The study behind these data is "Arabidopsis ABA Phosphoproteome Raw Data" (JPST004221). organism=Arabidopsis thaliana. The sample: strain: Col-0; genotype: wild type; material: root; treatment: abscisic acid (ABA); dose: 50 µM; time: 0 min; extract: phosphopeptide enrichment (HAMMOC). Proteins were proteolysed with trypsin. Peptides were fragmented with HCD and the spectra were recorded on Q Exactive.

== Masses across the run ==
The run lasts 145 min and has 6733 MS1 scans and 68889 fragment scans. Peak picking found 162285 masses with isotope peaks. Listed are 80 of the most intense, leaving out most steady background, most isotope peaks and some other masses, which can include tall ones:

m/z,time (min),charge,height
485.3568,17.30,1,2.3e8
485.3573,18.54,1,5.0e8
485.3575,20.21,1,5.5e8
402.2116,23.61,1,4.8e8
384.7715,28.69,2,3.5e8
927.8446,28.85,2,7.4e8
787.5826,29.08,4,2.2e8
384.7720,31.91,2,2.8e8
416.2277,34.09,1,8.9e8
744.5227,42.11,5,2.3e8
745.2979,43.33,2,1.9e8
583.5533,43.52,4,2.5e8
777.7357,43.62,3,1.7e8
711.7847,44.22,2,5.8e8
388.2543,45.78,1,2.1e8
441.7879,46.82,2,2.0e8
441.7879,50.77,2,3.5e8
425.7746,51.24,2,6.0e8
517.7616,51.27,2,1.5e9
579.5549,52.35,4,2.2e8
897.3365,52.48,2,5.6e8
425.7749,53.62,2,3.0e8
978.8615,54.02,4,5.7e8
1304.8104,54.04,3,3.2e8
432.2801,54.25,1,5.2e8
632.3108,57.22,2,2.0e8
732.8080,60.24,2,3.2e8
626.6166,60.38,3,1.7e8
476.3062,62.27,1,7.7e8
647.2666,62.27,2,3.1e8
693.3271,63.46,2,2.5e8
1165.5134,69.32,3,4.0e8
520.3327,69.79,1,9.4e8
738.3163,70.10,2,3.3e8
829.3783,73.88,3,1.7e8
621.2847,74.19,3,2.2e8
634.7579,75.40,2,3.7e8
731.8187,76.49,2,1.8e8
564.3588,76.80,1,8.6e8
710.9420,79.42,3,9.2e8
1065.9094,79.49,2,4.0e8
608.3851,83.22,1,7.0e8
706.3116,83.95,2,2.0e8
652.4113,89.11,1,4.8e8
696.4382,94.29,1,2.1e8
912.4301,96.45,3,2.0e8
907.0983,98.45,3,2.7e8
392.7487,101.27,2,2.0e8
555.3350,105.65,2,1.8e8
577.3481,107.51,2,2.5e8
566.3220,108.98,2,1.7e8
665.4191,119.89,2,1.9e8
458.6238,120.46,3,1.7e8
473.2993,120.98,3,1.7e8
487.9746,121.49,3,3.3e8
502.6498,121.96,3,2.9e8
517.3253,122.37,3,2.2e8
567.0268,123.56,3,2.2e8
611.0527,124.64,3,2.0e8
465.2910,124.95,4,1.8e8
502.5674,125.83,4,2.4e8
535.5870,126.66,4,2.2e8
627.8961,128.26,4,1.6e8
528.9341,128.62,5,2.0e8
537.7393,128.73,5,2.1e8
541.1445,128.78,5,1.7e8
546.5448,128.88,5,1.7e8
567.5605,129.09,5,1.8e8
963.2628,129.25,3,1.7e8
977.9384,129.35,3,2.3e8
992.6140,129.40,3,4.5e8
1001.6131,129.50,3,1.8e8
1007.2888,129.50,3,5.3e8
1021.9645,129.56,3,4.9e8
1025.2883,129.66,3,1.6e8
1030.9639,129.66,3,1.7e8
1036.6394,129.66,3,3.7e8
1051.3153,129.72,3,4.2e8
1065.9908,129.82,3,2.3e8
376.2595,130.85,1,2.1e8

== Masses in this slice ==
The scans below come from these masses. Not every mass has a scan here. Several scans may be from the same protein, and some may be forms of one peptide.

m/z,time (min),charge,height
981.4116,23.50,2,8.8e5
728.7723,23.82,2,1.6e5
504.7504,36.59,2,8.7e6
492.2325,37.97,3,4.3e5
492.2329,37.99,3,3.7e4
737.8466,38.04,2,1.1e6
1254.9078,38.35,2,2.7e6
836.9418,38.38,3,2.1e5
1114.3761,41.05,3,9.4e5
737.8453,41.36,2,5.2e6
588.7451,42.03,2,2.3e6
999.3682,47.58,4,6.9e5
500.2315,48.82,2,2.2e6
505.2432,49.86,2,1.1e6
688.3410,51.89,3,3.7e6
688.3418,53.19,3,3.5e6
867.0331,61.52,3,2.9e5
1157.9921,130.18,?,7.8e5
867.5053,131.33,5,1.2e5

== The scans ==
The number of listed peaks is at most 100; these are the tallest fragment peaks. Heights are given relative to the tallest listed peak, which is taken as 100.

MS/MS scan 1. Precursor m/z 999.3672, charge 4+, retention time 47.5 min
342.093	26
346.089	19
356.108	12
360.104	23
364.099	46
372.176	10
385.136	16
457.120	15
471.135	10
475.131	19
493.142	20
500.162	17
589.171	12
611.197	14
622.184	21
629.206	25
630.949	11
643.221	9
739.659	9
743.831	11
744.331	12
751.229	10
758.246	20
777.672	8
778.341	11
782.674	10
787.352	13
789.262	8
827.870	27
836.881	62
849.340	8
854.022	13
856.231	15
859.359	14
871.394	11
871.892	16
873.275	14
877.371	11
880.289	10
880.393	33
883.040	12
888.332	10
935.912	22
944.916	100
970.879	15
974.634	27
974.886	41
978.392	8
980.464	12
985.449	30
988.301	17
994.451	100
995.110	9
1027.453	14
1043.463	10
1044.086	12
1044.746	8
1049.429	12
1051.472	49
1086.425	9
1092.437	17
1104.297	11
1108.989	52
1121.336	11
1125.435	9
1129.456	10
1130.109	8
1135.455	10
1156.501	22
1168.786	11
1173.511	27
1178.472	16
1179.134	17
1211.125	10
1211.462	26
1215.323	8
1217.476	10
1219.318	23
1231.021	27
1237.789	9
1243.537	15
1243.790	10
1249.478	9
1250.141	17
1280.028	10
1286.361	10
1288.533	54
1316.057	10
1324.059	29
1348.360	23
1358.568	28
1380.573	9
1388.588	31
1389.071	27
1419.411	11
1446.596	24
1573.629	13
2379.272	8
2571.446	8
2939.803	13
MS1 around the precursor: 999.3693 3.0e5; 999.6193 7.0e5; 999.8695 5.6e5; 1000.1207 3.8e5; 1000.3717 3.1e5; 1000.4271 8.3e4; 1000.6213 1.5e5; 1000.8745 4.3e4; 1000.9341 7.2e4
Peak annotations:
ion	m/z
y3	364.099
y4	493.142
y5	622.184
y6	751.229
y9	1104.297
y10	1219.318
y11	1348.360
y12	1419.411
b3	372.176
b9	1027.453
b10	1156.501
b11	1243.537
b12	1358.568
b13(2+)	743.831
b14(2+)	787.352
b15(2+)	836.881
b16(2+)	880.393
b17(2+)	944.916
b18(2+)	994.451
b19(2+)	1051.472
b20(2+)	1108.989
b20(3+)	739.659
b21(2+)	1173.511
b21(3+)	782.674
b22(2+)	1231.021
b23(2+)	1288.533
b23(3+)	859.359
b24(2+)	1324.059
b24(3+)	883.040
b25(2+)	1388.588
b32(3+)	1211.125
b33(3+)	1249.478
y3-18	346.089
y4-18	475.131
y10-98	1121.336
b14-18(2+)	778.341
b15-18(2+)	827.870
b16-18(2+)	871.394
b16-17(2+)	871.892
b17-18(2+)	935.912
b18-18(2+)	985.449
b23-17(2+)	1280.028
b29-98(2+)	1573.629
precursor-98(4+)	974.886
precursor-17(4+)	995.110
internal DED-18	342.093
internal DED	360.104
b13(2+) 13C	744.331
b32(3+) 13C	1211.462
Call: LEEGPKEDEESDKSVSEVNDEDDAEDGS(+79.97)EEEEDDD
Match probability: 99%
Source protein: High mobility group B protein 2 (HMGB2, O49596) (or a close relative)

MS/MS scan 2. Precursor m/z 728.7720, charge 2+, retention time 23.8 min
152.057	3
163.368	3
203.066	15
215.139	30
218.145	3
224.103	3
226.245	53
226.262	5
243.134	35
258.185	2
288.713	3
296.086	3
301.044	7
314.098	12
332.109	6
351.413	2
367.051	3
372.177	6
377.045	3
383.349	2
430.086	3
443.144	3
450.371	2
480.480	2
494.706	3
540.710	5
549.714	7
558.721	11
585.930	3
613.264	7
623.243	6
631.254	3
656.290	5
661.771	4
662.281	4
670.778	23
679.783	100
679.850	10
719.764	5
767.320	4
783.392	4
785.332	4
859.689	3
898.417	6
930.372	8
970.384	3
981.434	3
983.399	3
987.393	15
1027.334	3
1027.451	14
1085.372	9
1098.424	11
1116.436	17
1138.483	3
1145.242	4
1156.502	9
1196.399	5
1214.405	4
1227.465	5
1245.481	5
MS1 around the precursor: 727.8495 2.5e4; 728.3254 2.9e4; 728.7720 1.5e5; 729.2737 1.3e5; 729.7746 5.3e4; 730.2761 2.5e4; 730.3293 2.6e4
Compared with scan 1, this peptide measures about 2537.91 Da lighter. Shared peaks include scan 1's b3, b9 and b10.
Peak annotations:
ion	m/z
y2	301.044
y3	430.086
y9	1085.372
y10	1214.405
b2	243.134
b3	372.177
b7	783.392
b8	898.417
b9	1027.451
b10	1156.502
y2-98	203.066
y3-98	332.109
y8-98	930.372
y9-98	987.393
y10-98	1116.436
y10-18	1196.399
y10-98(2+)	558.721
y11-98	1245.481
y11-98(2+)	623.243
b10-18	1138.483
b11-98(2+)	613.264
a2	215.139
precursor-98(2+)	679.783
precursor-18(2+)	719.764
Call: LEEGPKEDEES(+79.97)D
Match probability: 99%
Source protein: High mobility group B protein 2 (HMGB2, O49596) (or a close relative)

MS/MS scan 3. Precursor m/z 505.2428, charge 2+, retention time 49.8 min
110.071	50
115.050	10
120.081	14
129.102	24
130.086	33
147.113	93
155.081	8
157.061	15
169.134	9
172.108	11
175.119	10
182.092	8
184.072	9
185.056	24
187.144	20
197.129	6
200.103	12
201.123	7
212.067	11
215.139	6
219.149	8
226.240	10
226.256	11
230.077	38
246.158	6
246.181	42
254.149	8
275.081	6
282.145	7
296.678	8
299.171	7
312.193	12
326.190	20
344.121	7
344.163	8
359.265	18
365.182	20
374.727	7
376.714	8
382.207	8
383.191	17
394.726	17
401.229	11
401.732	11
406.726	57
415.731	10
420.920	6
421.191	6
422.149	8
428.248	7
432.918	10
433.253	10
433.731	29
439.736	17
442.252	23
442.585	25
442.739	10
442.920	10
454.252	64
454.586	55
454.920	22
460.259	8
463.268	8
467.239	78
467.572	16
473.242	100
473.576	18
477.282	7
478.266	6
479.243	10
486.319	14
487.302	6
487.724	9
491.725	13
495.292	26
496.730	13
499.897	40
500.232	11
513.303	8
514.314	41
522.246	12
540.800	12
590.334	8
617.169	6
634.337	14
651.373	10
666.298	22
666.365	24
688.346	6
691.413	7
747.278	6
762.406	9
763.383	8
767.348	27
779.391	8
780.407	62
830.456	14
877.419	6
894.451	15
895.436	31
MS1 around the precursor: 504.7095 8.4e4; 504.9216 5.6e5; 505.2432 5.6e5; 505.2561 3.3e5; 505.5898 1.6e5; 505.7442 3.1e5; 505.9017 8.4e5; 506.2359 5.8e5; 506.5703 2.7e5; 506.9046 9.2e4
Peak annotations:
ion	m/z
y1	147.113
y2	246.181
y3	359.265
y5	666.365
y6	780.407
y7	895.436
b2	230.077
b3	344.121
y1-18	129.102
y1-17	130.086
y6-17	763.383
b2-18	212.067
b6-17	747.278
precursor-17(2+)	496.730
internal C(+57.02)FL	421.191
internal NC(+57.02)F	422.149
immonium F	120.081
Call: NN(+0.98)NC(+57.02)FLVK
Match probability: 70%
Other candidates: N(+0.98)NNC(+57.02)FLVK, 25%
Source protein: Large ribosomal subunit protein eL28z (RPL28A, O82204)

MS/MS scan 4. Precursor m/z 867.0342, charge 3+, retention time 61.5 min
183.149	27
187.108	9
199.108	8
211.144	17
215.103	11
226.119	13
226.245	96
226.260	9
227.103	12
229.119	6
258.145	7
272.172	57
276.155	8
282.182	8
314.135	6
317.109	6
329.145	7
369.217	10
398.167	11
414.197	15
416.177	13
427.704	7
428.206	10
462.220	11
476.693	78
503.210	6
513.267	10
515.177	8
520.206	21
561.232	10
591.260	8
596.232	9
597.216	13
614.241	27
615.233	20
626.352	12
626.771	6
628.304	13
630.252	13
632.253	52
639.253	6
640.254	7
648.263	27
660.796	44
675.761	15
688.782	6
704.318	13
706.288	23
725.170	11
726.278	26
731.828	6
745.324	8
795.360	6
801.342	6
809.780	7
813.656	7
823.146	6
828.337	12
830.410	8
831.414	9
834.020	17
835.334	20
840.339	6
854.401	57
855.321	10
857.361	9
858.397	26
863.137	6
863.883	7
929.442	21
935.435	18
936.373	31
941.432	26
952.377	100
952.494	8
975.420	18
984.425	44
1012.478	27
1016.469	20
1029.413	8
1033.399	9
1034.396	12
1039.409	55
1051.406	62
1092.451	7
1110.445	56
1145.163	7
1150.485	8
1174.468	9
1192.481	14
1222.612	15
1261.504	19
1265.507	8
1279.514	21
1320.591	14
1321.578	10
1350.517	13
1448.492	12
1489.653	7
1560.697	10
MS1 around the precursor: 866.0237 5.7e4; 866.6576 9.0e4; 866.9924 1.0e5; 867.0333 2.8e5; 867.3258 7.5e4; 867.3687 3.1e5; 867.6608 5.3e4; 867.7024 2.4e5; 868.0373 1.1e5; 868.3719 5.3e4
Peak annotations:
ion	m/z
y2	272.172
y5	639.253
y6	726.278
y7	855.321
y8	952.377
y8(2+)	476.693
y9	1039.409
y9(2+)	520.206
y10	1110.445
y12	1320.591
y12(2+)	660.796
y13(2+)	704.318
y18(2+)	984.425
y20(2+)	1092.451
b2	215.103
b3	329.145
b4	416.177
b5	503.210
b6	632.253
b8	857.361
b10	1029.413
b11	1192.481
b12	1279.514
b14	1489.653
b15	1560.697
y6-98	628.304
y8-98	854.401
y8-98(2+)	427.704
y9-98	941.432
y10-98	1012.478
y12-98	1222.612
y18-98(2+)	935.435
y18-18(2+)	975.420
b4-18	398.167
b6-18	614.241
b6-17	615.233
b8-17	840.339
b11-18	1174.468
b12-18	1261.504
a2	187.108
internal PI-28	183.149
internal EP-28	199.108
internal PI	211.144
internal PQ	226.119
internal EP	227.103
internal PIA	282.182
internal SEP	314.135
internal DNS	317.109
internal PQN(+0.98)GY	561.232
internal PQN(+0.98)GYS	648.263
Call: VDNSSEPQN(+0.98)GYSPIASPESAES(+79.97)PR
Match probability: 90%
Source protein: Uncharacterized protein (AXX17_At1g57500, A0A178W6H9)

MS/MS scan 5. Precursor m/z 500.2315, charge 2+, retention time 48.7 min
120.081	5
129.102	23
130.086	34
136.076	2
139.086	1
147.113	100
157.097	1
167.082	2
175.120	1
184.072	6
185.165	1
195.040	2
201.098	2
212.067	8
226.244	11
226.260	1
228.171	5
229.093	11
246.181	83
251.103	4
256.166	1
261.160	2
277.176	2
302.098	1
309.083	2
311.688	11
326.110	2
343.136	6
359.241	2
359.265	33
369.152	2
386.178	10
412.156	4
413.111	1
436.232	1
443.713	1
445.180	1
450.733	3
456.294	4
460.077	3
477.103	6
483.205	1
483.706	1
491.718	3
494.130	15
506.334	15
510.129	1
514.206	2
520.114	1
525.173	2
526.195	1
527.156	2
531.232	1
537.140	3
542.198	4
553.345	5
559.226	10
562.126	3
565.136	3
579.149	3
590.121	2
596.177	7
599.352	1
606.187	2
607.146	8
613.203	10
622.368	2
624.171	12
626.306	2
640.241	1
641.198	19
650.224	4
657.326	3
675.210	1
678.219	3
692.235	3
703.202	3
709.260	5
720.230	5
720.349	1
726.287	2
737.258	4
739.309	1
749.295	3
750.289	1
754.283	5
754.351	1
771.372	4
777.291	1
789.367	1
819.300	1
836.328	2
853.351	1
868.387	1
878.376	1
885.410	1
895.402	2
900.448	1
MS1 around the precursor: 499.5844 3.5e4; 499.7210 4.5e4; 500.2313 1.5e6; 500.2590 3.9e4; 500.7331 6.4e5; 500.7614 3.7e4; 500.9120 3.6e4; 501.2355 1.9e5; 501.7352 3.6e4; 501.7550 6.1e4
Peak annotations:
ion	m/z
y1	147.113
y2	246.181
y3	359.265
y4	506.334
y5	657.326
y6	771.372
y7	885.410
b2	229.093
b3	343.136
b4	494.130
b5	641.198
b6	754.283
b7	853.351
y1-18	129.102
y1-17	130.086
y2-18	228.171
y6-17	754.351
y7-17	868.387
b2-17	212.067
b3-17	326.110
b4-17	477.103
b5-17	624.171
b6-17	737.258
b7-17	836.328
a2	201.098
a5	613.203
a6	726.287
precursor-17(2+)	491.718
internal FL	261.160
internal C(+47.98)FL	412.156
internal NC(+47.98)F	413.111
internal NC(+47.98)FL	526.195
internal NNC(+47.98)F	527.156
immonium F	120.081
Call: NNNC(+47.98)FLVK
Match probability: 90%
Source protein: Large ribosomal subunit protein eL28z (RPL28A, O82204)

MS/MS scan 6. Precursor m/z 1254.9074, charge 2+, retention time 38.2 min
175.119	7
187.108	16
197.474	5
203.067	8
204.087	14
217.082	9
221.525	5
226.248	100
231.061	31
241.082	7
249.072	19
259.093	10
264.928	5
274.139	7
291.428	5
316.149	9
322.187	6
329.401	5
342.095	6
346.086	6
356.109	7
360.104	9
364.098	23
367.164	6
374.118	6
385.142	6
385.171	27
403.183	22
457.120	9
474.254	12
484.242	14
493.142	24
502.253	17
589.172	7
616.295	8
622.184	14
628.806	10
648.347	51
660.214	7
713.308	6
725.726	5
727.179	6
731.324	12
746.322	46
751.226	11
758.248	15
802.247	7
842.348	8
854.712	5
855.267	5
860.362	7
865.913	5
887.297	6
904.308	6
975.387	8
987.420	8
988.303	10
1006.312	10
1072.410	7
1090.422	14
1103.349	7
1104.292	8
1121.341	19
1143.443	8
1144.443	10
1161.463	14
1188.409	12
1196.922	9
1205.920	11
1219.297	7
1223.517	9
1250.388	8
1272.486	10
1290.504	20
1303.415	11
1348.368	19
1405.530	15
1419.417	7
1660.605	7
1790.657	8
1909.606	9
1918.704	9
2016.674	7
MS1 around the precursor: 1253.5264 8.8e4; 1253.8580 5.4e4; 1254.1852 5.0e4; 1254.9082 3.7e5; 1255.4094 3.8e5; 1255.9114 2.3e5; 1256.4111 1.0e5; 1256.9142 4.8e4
Against scan 1, the neutral mass is about 1485.64 Da lighter. Shared peaks include that scan's y3, y4, y5, y6, y9, y11 and y12.
Peak annotations:
ion	m/z
y2	249.072
y3	364.098
y4	493.142
y5	622.184
y6	751.226
y9	1104.292
y11	1348.368
y12	1419.417
b2	187.108
b3	274.139
b4	403.183
b5	502.253
b6	616.295
b7	731.324
b8	860.362
b9	975.387
b10	1090.422
b11	1161.463
b12	1290.504
b13	1405.530
b18	2016.674
y2-18	231.061
y3-18	346.086
y9-98	1006.312
y10-98	1121.341
y11-98	1250.388
y17-98	1909.606
b4-18	385.171
b5-18	484.242
b7-18	713.308
b8-18	842.348
b10-18	1072.410
b11-18	1143.443
b11-17	1144.443
b12-18	1272.486
b16-98	1660.605
b18-98	1918.704
a5	474.254
precursor-98(2+)	1205.920
internal SE	217.082
internal EE-18	241.082
internal EE	259.093
internal VSE	316.149
internal DED-18	342.095
internal EED-18	356.109
internal DED	360.104
internal EED	374.118
Call: SVSEVNDEDDAEDGS(+79.97)EEEEDDD
Match probability: 99%
Source protein: High mobility group B protein 2 (HMGB2, O49596) (or a close relative)

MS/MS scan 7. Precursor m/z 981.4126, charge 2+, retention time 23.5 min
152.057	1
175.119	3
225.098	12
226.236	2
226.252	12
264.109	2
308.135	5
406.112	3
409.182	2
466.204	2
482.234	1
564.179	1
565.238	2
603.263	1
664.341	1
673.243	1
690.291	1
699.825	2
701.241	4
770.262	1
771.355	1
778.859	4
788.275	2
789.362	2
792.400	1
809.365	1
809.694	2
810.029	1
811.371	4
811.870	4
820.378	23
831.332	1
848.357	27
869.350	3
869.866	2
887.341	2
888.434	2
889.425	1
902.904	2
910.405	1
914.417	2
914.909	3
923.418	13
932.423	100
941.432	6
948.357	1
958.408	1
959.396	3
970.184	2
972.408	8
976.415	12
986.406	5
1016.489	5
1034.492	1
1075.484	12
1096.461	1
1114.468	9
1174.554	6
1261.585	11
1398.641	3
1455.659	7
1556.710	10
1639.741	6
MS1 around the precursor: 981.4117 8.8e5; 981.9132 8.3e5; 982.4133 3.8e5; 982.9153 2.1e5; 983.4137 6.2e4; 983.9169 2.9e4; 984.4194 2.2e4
Peak annotations:
ion	m/z
y1	175.119
y4	565.238
y7	848.357
y8	976.415
y9	1075.484
y10	1174.554
y11	1261.585
y12	1398.641
y12(2+)	699.825
y13	1455.659
y14	1556.710
y14(2+)	778.859
b2	225.098
b3	406.112
b5	564.179
b6	701.241
b7	788.275
b8	887.341
b9	986.406
b10	1114.468
y7-17	831.332
y8-18	958.408
y8-17	959.396
y15-98	1639.741
y15-98(2+)	820.378
b3-98	308.135
b4-98	409.182
b5-98	466.204
b6-98	603.263
b7-98	690.291
b7-18	770.262
b8-98	789.362
b9-98	888.434
b10-98	1016.489
b10-18	1096.461
a6	673.243
precursor-98(2+)	932.423
precursor-18(2+)	972.408
Call: SHT(+79.97)TGHSVVQPGEC(+57.02)TER
Match probability: 99%
Source protein: E3 ubiquitin-protein ligase ATL6 (ATL6, Q8RXX9)

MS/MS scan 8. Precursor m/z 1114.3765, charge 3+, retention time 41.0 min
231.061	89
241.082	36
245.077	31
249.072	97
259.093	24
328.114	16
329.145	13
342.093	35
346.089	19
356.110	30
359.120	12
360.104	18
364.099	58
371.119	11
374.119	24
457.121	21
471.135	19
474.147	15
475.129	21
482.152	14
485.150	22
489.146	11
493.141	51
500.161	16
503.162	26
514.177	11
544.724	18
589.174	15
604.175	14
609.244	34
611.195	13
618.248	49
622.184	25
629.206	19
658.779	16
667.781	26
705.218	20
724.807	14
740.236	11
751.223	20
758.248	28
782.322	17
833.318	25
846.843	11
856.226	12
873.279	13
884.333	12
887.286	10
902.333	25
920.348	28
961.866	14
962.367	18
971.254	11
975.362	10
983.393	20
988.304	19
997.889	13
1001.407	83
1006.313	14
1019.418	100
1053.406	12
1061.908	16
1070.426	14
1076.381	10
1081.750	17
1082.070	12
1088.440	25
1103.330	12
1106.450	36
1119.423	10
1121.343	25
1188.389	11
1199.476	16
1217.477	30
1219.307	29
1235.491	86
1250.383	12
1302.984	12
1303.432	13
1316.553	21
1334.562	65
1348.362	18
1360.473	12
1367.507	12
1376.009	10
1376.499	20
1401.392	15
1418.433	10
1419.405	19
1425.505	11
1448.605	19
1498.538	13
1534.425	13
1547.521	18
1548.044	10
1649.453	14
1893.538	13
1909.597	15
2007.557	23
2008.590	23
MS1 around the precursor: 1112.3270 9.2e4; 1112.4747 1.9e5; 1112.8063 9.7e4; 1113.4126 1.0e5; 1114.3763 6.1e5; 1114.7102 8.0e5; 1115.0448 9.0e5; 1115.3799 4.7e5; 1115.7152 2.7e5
Compared with scan 1, the neutral mass is about 653.33 Da lighter. Shared peaks include that scan's y3, y4, y5, y6, y10, y11 and y12. Shifted by that mass, divided by the ion's charge: that scan's b9 to 374.119 (b3 here), b10 to 503.162 (b4 here), b17(2+) to 618.248 (b11(2+) here), b18(2+) to 667.781 (b12(2+) here), b19(2+) to 724.807 (b13(2+) here).
Peak annotations:
ion	m/z
y2	249.072
y3	364.099
y4	493.141
y5	622.184
y6	751.223
y10	1219.307
y11	1348.362
y12	1419.405
y13	1534.425
y14	1649.453
y17	2007.557
b2	245.077
b3	374.119
b4	503.162
b6	705.218
b7	833.318
b8	920.348
b9	1019.418
b10	1106.450
b11	1235.491
b11(2+)	618.248
b12	1334.562
b12(2+)	667.781
b13	1448.605
b13(2+)	724.807
b14(2+)	782.322
b15(2+)	846.843
b17(2+)	961.866
b19(2+)	1061.908
b20(2+)	1119.423
b24(2+)	1360.473
y2-18	231.061
y3-18	346.089
y4-18	475.129
y5-18	604.175
y9-98	1006.313
y10-98	1121.343
y11-98	1250.383
y12-18	1401.392
y17-98	1909.597
b3-18	356.110
b4-18	485.150
b8-18	902.333
b9-18	1001.407
b10-18	1088.440
b10-18(2+)	544.724
b11-18	1217.477
b11-18(2+)	609.244
b12-18	1316.553
b12-18(2+)	658.779
b25-98(2+)	1376.009
internal EE-18	241.082
internal EE	259.093
internal VND	329.145
internal DED-18	342.093
internal NDE	359.120
internal DED	360.104
internal NDED	474.147
internal EEDD	489.146
b17(2+) 13C	962.367
b25-98(2+) 13C	1376.499
Call: EDEESDKSVSEVNDEDDAEDGS(+79.97)EEEEDDD
Match probability: 99%
Source protein: High mobility group B protein 2 (HMGB2, O49596) (or a close relative)

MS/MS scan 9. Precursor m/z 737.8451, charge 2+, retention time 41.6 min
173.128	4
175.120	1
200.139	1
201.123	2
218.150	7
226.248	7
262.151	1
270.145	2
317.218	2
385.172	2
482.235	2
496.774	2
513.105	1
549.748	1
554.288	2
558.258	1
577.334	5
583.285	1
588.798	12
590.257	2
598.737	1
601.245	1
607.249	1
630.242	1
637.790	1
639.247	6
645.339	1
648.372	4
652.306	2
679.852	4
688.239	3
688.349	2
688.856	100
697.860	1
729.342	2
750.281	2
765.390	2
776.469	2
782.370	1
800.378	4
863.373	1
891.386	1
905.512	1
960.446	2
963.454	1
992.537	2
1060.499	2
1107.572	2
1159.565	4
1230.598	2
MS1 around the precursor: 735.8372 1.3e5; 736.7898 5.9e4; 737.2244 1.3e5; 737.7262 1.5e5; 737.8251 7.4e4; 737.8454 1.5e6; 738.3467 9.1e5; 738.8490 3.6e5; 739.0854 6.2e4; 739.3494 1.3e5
Peak annotations:
ion	m/z
y2	218.150
y3	317.218
y5	577.334
y6	648.372
y7	776.469
y8	905.512
y9	992.537
y9(2+)	496.774
y10	1107.572
y10(2+)	554.288
y11(2+)	637.790
b2	201.123
y2-18	200.139
y11-98(2+)	588.798
y12-98(2+)	645.339
b3-98	270.145
b4-98	385.172
b6-98	601.245
b8-98	800.378
b10-98	1060.499
b11-98	1159.565
b12-98	1230.598
a2	173.128
precursor-98(2+)	688.856
Call: SLS(+79.97)DSEKAPYVAK
Match probability: 99%
Source protein: High mobility group B protein 2 (HMGB2, O49596) (or a close relative)

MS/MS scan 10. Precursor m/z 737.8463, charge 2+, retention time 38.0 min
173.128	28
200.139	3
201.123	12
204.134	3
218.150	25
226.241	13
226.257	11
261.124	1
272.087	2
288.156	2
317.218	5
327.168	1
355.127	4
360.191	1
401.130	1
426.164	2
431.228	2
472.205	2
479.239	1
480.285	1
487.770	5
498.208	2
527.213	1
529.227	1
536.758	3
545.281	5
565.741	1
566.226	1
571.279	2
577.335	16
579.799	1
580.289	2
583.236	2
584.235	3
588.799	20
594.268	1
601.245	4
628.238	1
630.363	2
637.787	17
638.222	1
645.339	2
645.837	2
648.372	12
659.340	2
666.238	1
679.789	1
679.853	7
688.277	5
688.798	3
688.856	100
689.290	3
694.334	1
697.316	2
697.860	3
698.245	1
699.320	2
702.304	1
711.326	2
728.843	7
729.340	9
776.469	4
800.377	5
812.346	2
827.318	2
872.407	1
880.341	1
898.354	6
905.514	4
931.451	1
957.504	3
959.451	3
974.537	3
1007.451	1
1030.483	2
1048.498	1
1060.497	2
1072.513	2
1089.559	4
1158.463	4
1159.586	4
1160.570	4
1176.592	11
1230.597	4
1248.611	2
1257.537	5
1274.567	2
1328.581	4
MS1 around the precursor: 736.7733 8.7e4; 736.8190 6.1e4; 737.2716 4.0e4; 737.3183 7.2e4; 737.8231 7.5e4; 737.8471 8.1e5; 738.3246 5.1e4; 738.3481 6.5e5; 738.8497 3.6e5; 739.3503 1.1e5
Same precursor as scan 9, but 4 min earlier. A modification may sit on another residue here, which would move the fragments between the two sites. Recurring here: scan 9's b2, y2, y3, y5, y6, y7, y8 and y11(2+).
Peak annotations:
ion	m/z
y2	218.150
y3	317.218
y4	480.285
y5	577.335
y6	648.372
y7	776.469
y8	905.514
y9	1072.513
y9(2+)	536.758
y10(2+)	594.268
y11	1274.567
y11(2+)	637.787
y12(2+)	694.334
b2	201.123
b3	288.156
b7	827.318
b8	898.354
b9(2+)	498.208
b10	1158.463
b11	1257.537
b12	1328.581
y2-18	200.139
y9-98	974.537
y9-98(2+)	487.770
y10-98	1089.559
y10-98(2+)	545.281
y11-98	1176.592
y11-98(2+)	588.799
y12-98(2+)	645.339
b5-98	472.205
b6-98	601.245
b8-98	800.377
b8-18	880.341
b10-98	1060.497
b11-98(2+)	580.289
b12-98	1230.597
a2	173.128
precursor-98(2+)	688.856
precursor-18(2+)	728.843
internal PY	261.124
internal PYV	360.191
internal APYV	431.228
y12-98(2+) 13C	645.837
precursor-18(2+) 13C	729.340
Call: SLSDS(+79.97)EKAPYVAK
Match probability: 99%
Source protein: High mobility group B protein 2 (HMGB2, O49596) (or a close relative)

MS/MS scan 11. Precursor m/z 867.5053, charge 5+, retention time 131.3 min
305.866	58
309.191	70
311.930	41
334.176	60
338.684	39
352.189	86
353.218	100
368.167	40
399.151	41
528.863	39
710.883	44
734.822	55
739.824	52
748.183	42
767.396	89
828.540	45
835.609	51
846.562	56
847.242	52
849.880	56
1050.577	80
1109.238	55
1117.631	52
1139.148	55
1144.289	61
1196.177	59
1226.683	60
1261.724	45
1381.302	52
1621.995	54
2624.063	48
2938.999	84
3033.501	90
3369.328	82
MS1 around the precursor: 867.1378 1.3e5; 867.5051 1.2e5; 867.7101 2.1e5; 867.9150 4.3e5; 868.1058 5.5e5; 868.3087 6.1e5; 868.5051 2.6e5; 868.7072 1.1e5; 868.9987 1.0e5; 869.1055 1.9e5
Peak annotations: none
Call: no reliable match

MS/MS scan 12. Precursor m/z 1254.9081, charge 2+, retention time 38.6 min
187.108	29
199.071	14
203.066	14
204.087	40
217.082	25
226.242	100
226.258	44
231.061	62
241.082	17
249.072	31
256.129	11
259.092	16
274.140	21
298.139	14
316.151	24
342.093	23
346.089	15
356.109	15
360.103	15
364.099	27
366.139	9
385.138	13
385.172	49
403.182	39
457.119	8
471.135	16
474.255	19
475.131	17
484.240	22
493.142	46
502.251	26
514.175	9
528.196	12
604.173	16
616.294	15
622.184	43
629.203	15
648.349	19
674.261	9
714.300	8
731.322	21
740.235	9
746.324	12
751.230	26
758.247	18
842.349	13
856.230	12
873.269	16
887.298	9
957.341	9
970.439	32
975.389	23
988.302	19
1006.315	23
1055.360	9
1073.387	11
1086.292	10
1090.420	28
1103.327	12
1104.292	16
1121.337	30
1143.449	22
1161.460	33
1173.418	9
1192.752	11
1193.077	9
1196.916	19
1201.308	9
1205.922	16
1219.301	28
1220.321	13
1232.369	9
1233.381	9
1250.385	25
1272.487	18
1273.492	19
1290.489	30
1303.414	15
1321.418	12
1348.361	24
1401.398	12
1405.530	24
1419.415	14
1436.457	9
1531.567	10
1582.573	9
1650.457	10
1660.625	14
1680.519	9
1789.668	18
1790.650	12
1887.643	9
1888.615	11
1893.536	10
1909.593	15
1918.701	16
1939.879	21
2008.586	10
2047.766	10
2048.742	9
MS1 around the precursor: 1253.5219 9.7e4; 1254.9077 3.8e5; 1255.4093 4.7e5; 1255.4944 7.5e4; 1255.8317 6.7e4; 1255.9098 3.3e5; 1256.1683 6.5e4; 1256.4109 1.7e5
Same precursor as scan 6 and at about the same time. Shared peaks include scan 6's b13, y2, y3, y4, y5, y6, y9 and y11.
Peak annotations:
ion	m/z
y2	249.072
y3	364.099
y4	493.142
y5	622.184
y6	751.230
y9	1104.292
y11	1348.361
y16	1893.536
b2	187.108
b3	274.140
b4	403.182
b5	502.251
b6	616.294
b7	731.322
b9	975.389
b10	1090.420
b11	1161.460
b12	1290.489
b13	1405.530
b17	1887.643
y2-18	231.061
y3-18	346.089
y4-18	475.131
y5-18	604.173
y9-98	1006.315
y10-98	1121.337
y10-18	1201.308
y11-98	1250.385
y12-98	1321.418
y12-18	1401.398
y13-98	1436.457
y15-98	1680.519
y17-98	1909.593
b3-18	256.129
b4-18	385.172
b5-18	484.240
b7-17	714.300
b8-18	842.349
b10-17	1073.387
b11-18	1143.449
b12-18	1272.487
b15-98	1531.567
b16-98	1660.625
b17-98	1789.668
b18-98	1918.701
a5	474.255
precursor-98(2+)	1205.922
internal SE-18	199.071
internal SE	217.082
internal EE-18	241.082
internal EE	259.092
internal VSE-18	298.139
internal VSE	316.151
internal DED-18	342.093
internal DED	360.103
b12-18 13C	1273.492
Call: SVSEVNDEDDAEDGS(+79.97)EEEEDDD
Match probability: 99%
Source protein: High mobility group B protein 2 (HMGB2, O49596) (or a close relative)

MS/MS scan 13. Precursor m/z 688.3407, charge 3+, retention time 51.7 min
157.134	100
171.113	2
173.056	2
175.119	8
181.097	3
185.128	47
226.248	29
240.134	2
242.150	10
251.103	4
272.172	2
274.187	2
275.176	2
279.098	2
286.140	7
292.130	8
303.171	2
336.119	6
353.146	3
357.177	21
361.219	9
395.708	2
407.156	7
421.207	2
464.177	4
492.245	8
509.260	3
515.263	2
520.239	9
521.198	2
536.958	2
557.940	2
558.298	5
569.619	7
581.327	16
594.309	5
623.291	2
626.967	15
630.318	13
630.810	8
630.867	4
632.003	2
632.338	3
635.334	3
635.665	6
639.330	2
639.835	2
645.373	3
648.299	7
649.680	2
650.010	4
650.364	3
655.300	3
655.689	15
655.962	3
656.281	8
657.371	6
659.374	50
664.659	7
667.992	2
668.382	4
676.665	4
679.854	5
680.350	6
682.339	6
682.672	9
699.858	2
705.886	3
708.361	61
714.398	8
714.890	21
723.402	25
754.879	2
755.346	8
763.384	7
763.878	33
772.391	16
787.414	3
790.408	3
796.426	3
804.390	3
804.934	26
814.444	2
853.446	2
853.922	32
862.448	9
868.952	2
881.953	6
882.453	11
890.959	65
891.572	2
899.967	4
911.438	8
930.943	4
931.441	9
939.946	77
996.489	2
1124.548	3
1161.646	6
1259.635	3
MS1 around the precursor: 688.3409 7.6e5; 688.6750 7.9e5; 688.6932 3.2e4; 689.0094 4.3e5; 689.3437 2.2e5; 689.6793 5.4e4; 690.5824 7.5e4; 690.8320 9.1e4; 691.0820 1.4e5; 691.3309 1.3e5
Peak annotations: none
Call: unidentified

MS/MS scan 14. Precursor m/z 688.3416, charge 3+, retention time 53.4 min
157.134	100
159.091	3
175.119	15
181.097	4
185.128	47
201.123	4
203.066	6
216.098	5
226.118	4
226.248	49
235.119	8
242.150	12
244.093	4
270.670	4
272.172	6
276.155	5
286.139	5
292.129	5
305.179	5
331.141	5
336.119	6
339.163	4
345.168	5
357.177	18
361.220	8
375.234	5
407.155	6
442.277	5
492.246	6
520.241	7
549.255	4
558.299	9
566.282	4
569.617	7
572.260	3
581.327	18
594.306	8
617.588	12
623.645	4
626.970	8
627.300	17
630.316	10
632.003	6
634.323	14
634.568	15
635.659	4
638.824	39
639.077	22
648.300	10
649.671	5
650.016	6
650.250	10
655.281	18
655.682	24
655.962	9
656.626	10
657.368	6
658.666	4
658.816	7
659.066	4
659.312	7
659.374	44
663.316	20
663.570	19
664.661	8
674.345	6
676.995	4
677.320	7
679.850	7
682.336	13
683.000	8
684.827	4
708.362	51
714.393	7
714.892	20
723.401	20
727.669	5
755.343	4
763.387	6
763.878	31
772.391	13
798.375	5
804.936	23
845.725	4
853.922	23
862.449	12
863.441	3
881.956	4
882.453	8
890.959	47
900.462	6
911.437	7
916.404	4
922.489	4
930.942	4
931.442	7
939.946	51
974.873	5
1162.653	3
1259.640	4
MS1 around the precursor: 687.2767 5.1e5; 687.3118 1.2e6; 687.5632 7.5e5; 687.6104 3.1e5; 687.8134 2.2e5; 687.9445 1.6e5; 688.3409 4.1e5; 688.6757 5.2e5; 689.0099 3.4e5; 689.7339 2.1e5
Peak annotations: none
Call: no reliable match

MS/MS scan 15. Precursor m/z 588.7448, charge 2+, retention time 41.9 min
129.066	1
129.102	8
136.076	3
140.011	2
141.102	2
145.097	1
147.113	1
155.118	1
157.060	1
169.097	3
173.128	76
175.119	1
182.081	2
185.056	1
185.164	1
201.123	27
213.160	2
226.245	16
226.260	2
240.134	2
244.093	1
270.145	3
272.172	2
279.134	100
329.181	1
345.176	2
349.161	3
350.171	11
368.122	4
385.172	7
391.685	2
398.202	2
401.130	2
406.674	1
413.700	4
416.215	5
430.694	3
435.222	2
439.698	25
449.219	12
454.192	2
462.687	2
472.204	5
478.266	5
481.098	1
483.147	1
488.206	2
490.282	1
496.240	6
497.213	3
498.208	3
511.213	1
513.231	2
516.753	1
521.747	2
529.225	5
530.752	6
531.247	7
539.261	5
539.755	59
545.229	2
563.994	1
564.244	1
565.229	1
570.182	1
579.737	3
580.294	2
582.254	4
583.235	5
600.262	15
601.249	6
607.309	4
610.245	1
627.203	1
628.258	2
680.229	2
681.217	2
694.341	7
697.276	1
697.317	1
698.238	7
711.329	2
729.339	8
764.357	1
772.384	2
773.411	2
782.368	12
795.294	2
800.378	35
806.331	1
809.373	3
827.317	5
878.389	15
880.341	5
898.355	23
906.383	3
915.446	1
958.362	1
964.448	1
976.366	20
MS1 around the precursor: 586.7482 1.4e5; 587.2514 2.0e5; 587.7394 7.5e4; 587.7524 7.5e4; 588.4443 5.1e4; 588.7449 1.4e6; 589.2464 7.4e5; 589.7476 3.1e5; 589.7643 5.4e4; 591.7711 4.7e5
Compared with scan 9, the neutral mass is about 298.20 Da lighter. Shared peaks include scan 9's b2. Shifted by that mass: scan 9's y5 to 279.134 (y2 here), y6 to 350.171 (y3 here), y7 to 478.266 (y4 here), y8 to 607.309 (y5 here), y9 to 694.341 (y6 here).
Peak annotations:
ion	m/z
y1	182.081
y2	279.134
y3	350.171
y4	478.266
y5	607.309
y6	694.341
y7	809.373
y8	976.366
y9(2+)	545.229
b2	201.123
b3	368.122
b4	483.147
b5	570.182
b7	827.317
b8	898.355
b9(2+)	498.208
y8-98	878.389
y8-18	958.362
y8-98(2+)	439.698
y9-98(2+)	496.240
b3-98	270.145
b4-98	385.172
b5-98	472.204
b6-98	601.249
b6-18	681.217
b7-98	729.339
b8-98	800.378
b8-18	880.341
b9-98(2+)	449.219
a2	173.128
precursor-98(2+)	539.755
precursor-18(2+)	579.737
internal AP-28	141.102
internal AP	169.097
internal EKA	329.181
internal SEK	345.176
internal SEKA	416.215
immonium Y	136.076
Call: SLS(+79.97)DSEKAPY
Match probability: 99%
Source protein: High mobility group B protein 2 (HMGB2, O49596) (or a close relative)

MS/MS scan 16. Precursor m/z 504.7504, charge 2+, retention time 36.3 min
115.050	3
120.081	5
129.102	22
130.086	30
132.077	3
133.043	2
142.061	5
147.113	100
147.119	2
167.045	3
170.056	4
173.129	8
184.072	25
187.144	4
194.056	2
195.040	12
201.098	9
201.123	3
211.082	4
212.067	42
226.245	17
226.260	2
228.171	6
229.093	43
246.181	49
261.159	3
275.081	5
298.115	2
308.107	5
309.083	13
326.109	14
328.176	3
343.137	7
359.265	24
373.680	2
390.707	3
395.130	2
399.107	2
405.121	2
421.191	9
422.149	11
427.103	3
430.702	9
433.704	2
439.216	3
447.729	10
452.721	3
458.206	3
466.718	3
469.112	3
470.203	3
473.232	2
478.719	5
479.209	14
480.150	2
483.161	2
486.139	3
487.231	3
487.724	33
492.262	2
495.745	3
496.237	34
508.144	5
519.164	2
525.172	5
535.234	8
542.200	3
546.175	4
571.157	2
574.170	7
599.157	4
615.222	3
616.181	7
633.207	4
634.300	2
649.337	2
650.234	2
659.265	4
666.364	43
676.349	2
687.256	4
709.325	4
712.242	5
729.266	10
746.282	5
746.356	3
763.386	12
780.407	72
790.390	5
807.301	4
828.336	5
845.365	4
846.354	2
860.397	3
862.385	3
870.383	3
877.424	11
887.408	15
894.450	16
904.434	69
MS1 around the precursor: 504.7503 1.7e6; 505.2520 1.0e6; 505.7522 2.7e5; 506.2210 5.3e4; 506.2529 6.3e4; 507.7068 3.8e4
Compared with scan 5, the neutral mass is about 9.04 Da heavier. Recurring here: scan 5's b2, b3, y1, y2 and y3. Shifted by that mass: scan 5's b5 to 650.234, b7 to 862.385, y5 to 666.364, y6 to 780.407, y7 to 894.450.
Peak annotations:
ion	m/z
y1	147.113
y2	246.181
y3	359.265
y5	666.364
y6	780.407
y6(2+)	390.707
y7	894.450
y7(2+)	447.729
b2	229.093
b3	343.137
b5	650.234
b7	862.385
y1-18	129.102
y1-17	130.086
y2-18	228.171
y5-17	649.337
y6-17	763.386
y7-17	877.424
y7-17(2+)	439.216
b2-18	211.082
b2-17	212.067
b3-17	326.109
b4-17	486.139
b5-17	633.207
b7-17	845.365
a2	201.098
precursor-18(2+)	495.745
precursor-17(2+)	496.237
internal FL	261.159
internal NC(+57.02)	275.081
internal C(+57.02)F	308.107
internal C(+57.02)FL	421.191
internal NC(+57.02)F	422.149
internal NC(+57.02)FL	535.234
immonium F	120.081
immonium C(cam)	133.043
Call: NNNC(+57.02)FLVK
Match probability: 99%
Source protein: Large ribosomal subunit protein eL28z (RPL28A, O82204)

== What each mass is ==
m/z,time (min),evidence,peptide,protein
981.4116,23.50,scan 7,SHT(+79.97)TGHSVVQPGEC(+57.02)TER,ATL6
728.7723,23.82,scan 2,LEEGPKEDEES(+79.97)D,HMGB2 (or a close relative)
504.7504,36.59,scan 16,NNNC(+57.02)FLVK,RPL28A
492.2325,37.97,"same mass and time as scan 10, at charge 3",SLSDS(+79.97)EKAPYVAK,HMGB2 (or a close relative)
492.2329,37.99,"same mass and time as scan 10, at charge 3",SLSDS(+79.97)EKAPYVAK,HMGB2 (or a close relative)
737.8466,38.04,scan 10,SLSDS(+79.97)EKAPYVAK,HMGB2 (or a close relative)
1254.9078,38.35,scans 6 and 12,SVSEVNDEDDAEDGS(+79.97)EEEEDDD,HMGB2 (or a close relative)
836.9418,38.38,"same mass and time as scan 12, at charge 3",SVSEVNDEDDAEDGS(+79.97)EEEEDDD,HMGB2 (or a close relative)
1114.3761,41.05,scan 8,EDEESDKSVSEVNDEDDAEDGS(+79.97)EEEEDDD,HMGB2 (or a close relative)
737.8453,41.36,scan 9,SLS(+79.97)DSEKAPYVAK,HMGB2 (or a close relative)
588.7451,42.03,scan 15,SLS(+79.97)DSEKAPY,HMGB2 (or a close relative)
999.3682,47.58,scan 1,LEEGPKEDEESDKSVSEVNDEDDAEDGS(+79.97)EEEEDDD,HMGB2 (or a close relative)
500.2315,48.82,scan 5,NNNC(+47.98)FLVK,RPL28A
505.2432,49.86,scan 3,NN(+0.98)NC(+57.02)FLVK (site uncertain),RPL28A
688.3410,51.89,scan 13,unlabelled,-
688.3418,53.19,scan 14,unlabelled,-
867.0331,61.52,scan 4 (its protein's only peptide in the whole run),VDNSSEPQN(+0.98)GYSPIASPESAES(+79.97)PR,Uncharacterized protein (A0A178W6H9) (rests on one peptide)
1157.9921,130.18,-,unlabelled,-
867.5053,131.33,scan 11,unlabelled,-

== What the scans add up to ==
- Scans 1, 2, 6, 8, 9, 10, 12 and 15: 6 peptides of High mobility group B protein 2 (HMGB2, O49596). These scans cover residues 79-91 and 110-144 of its 144 residues. Each could also come from a close relative.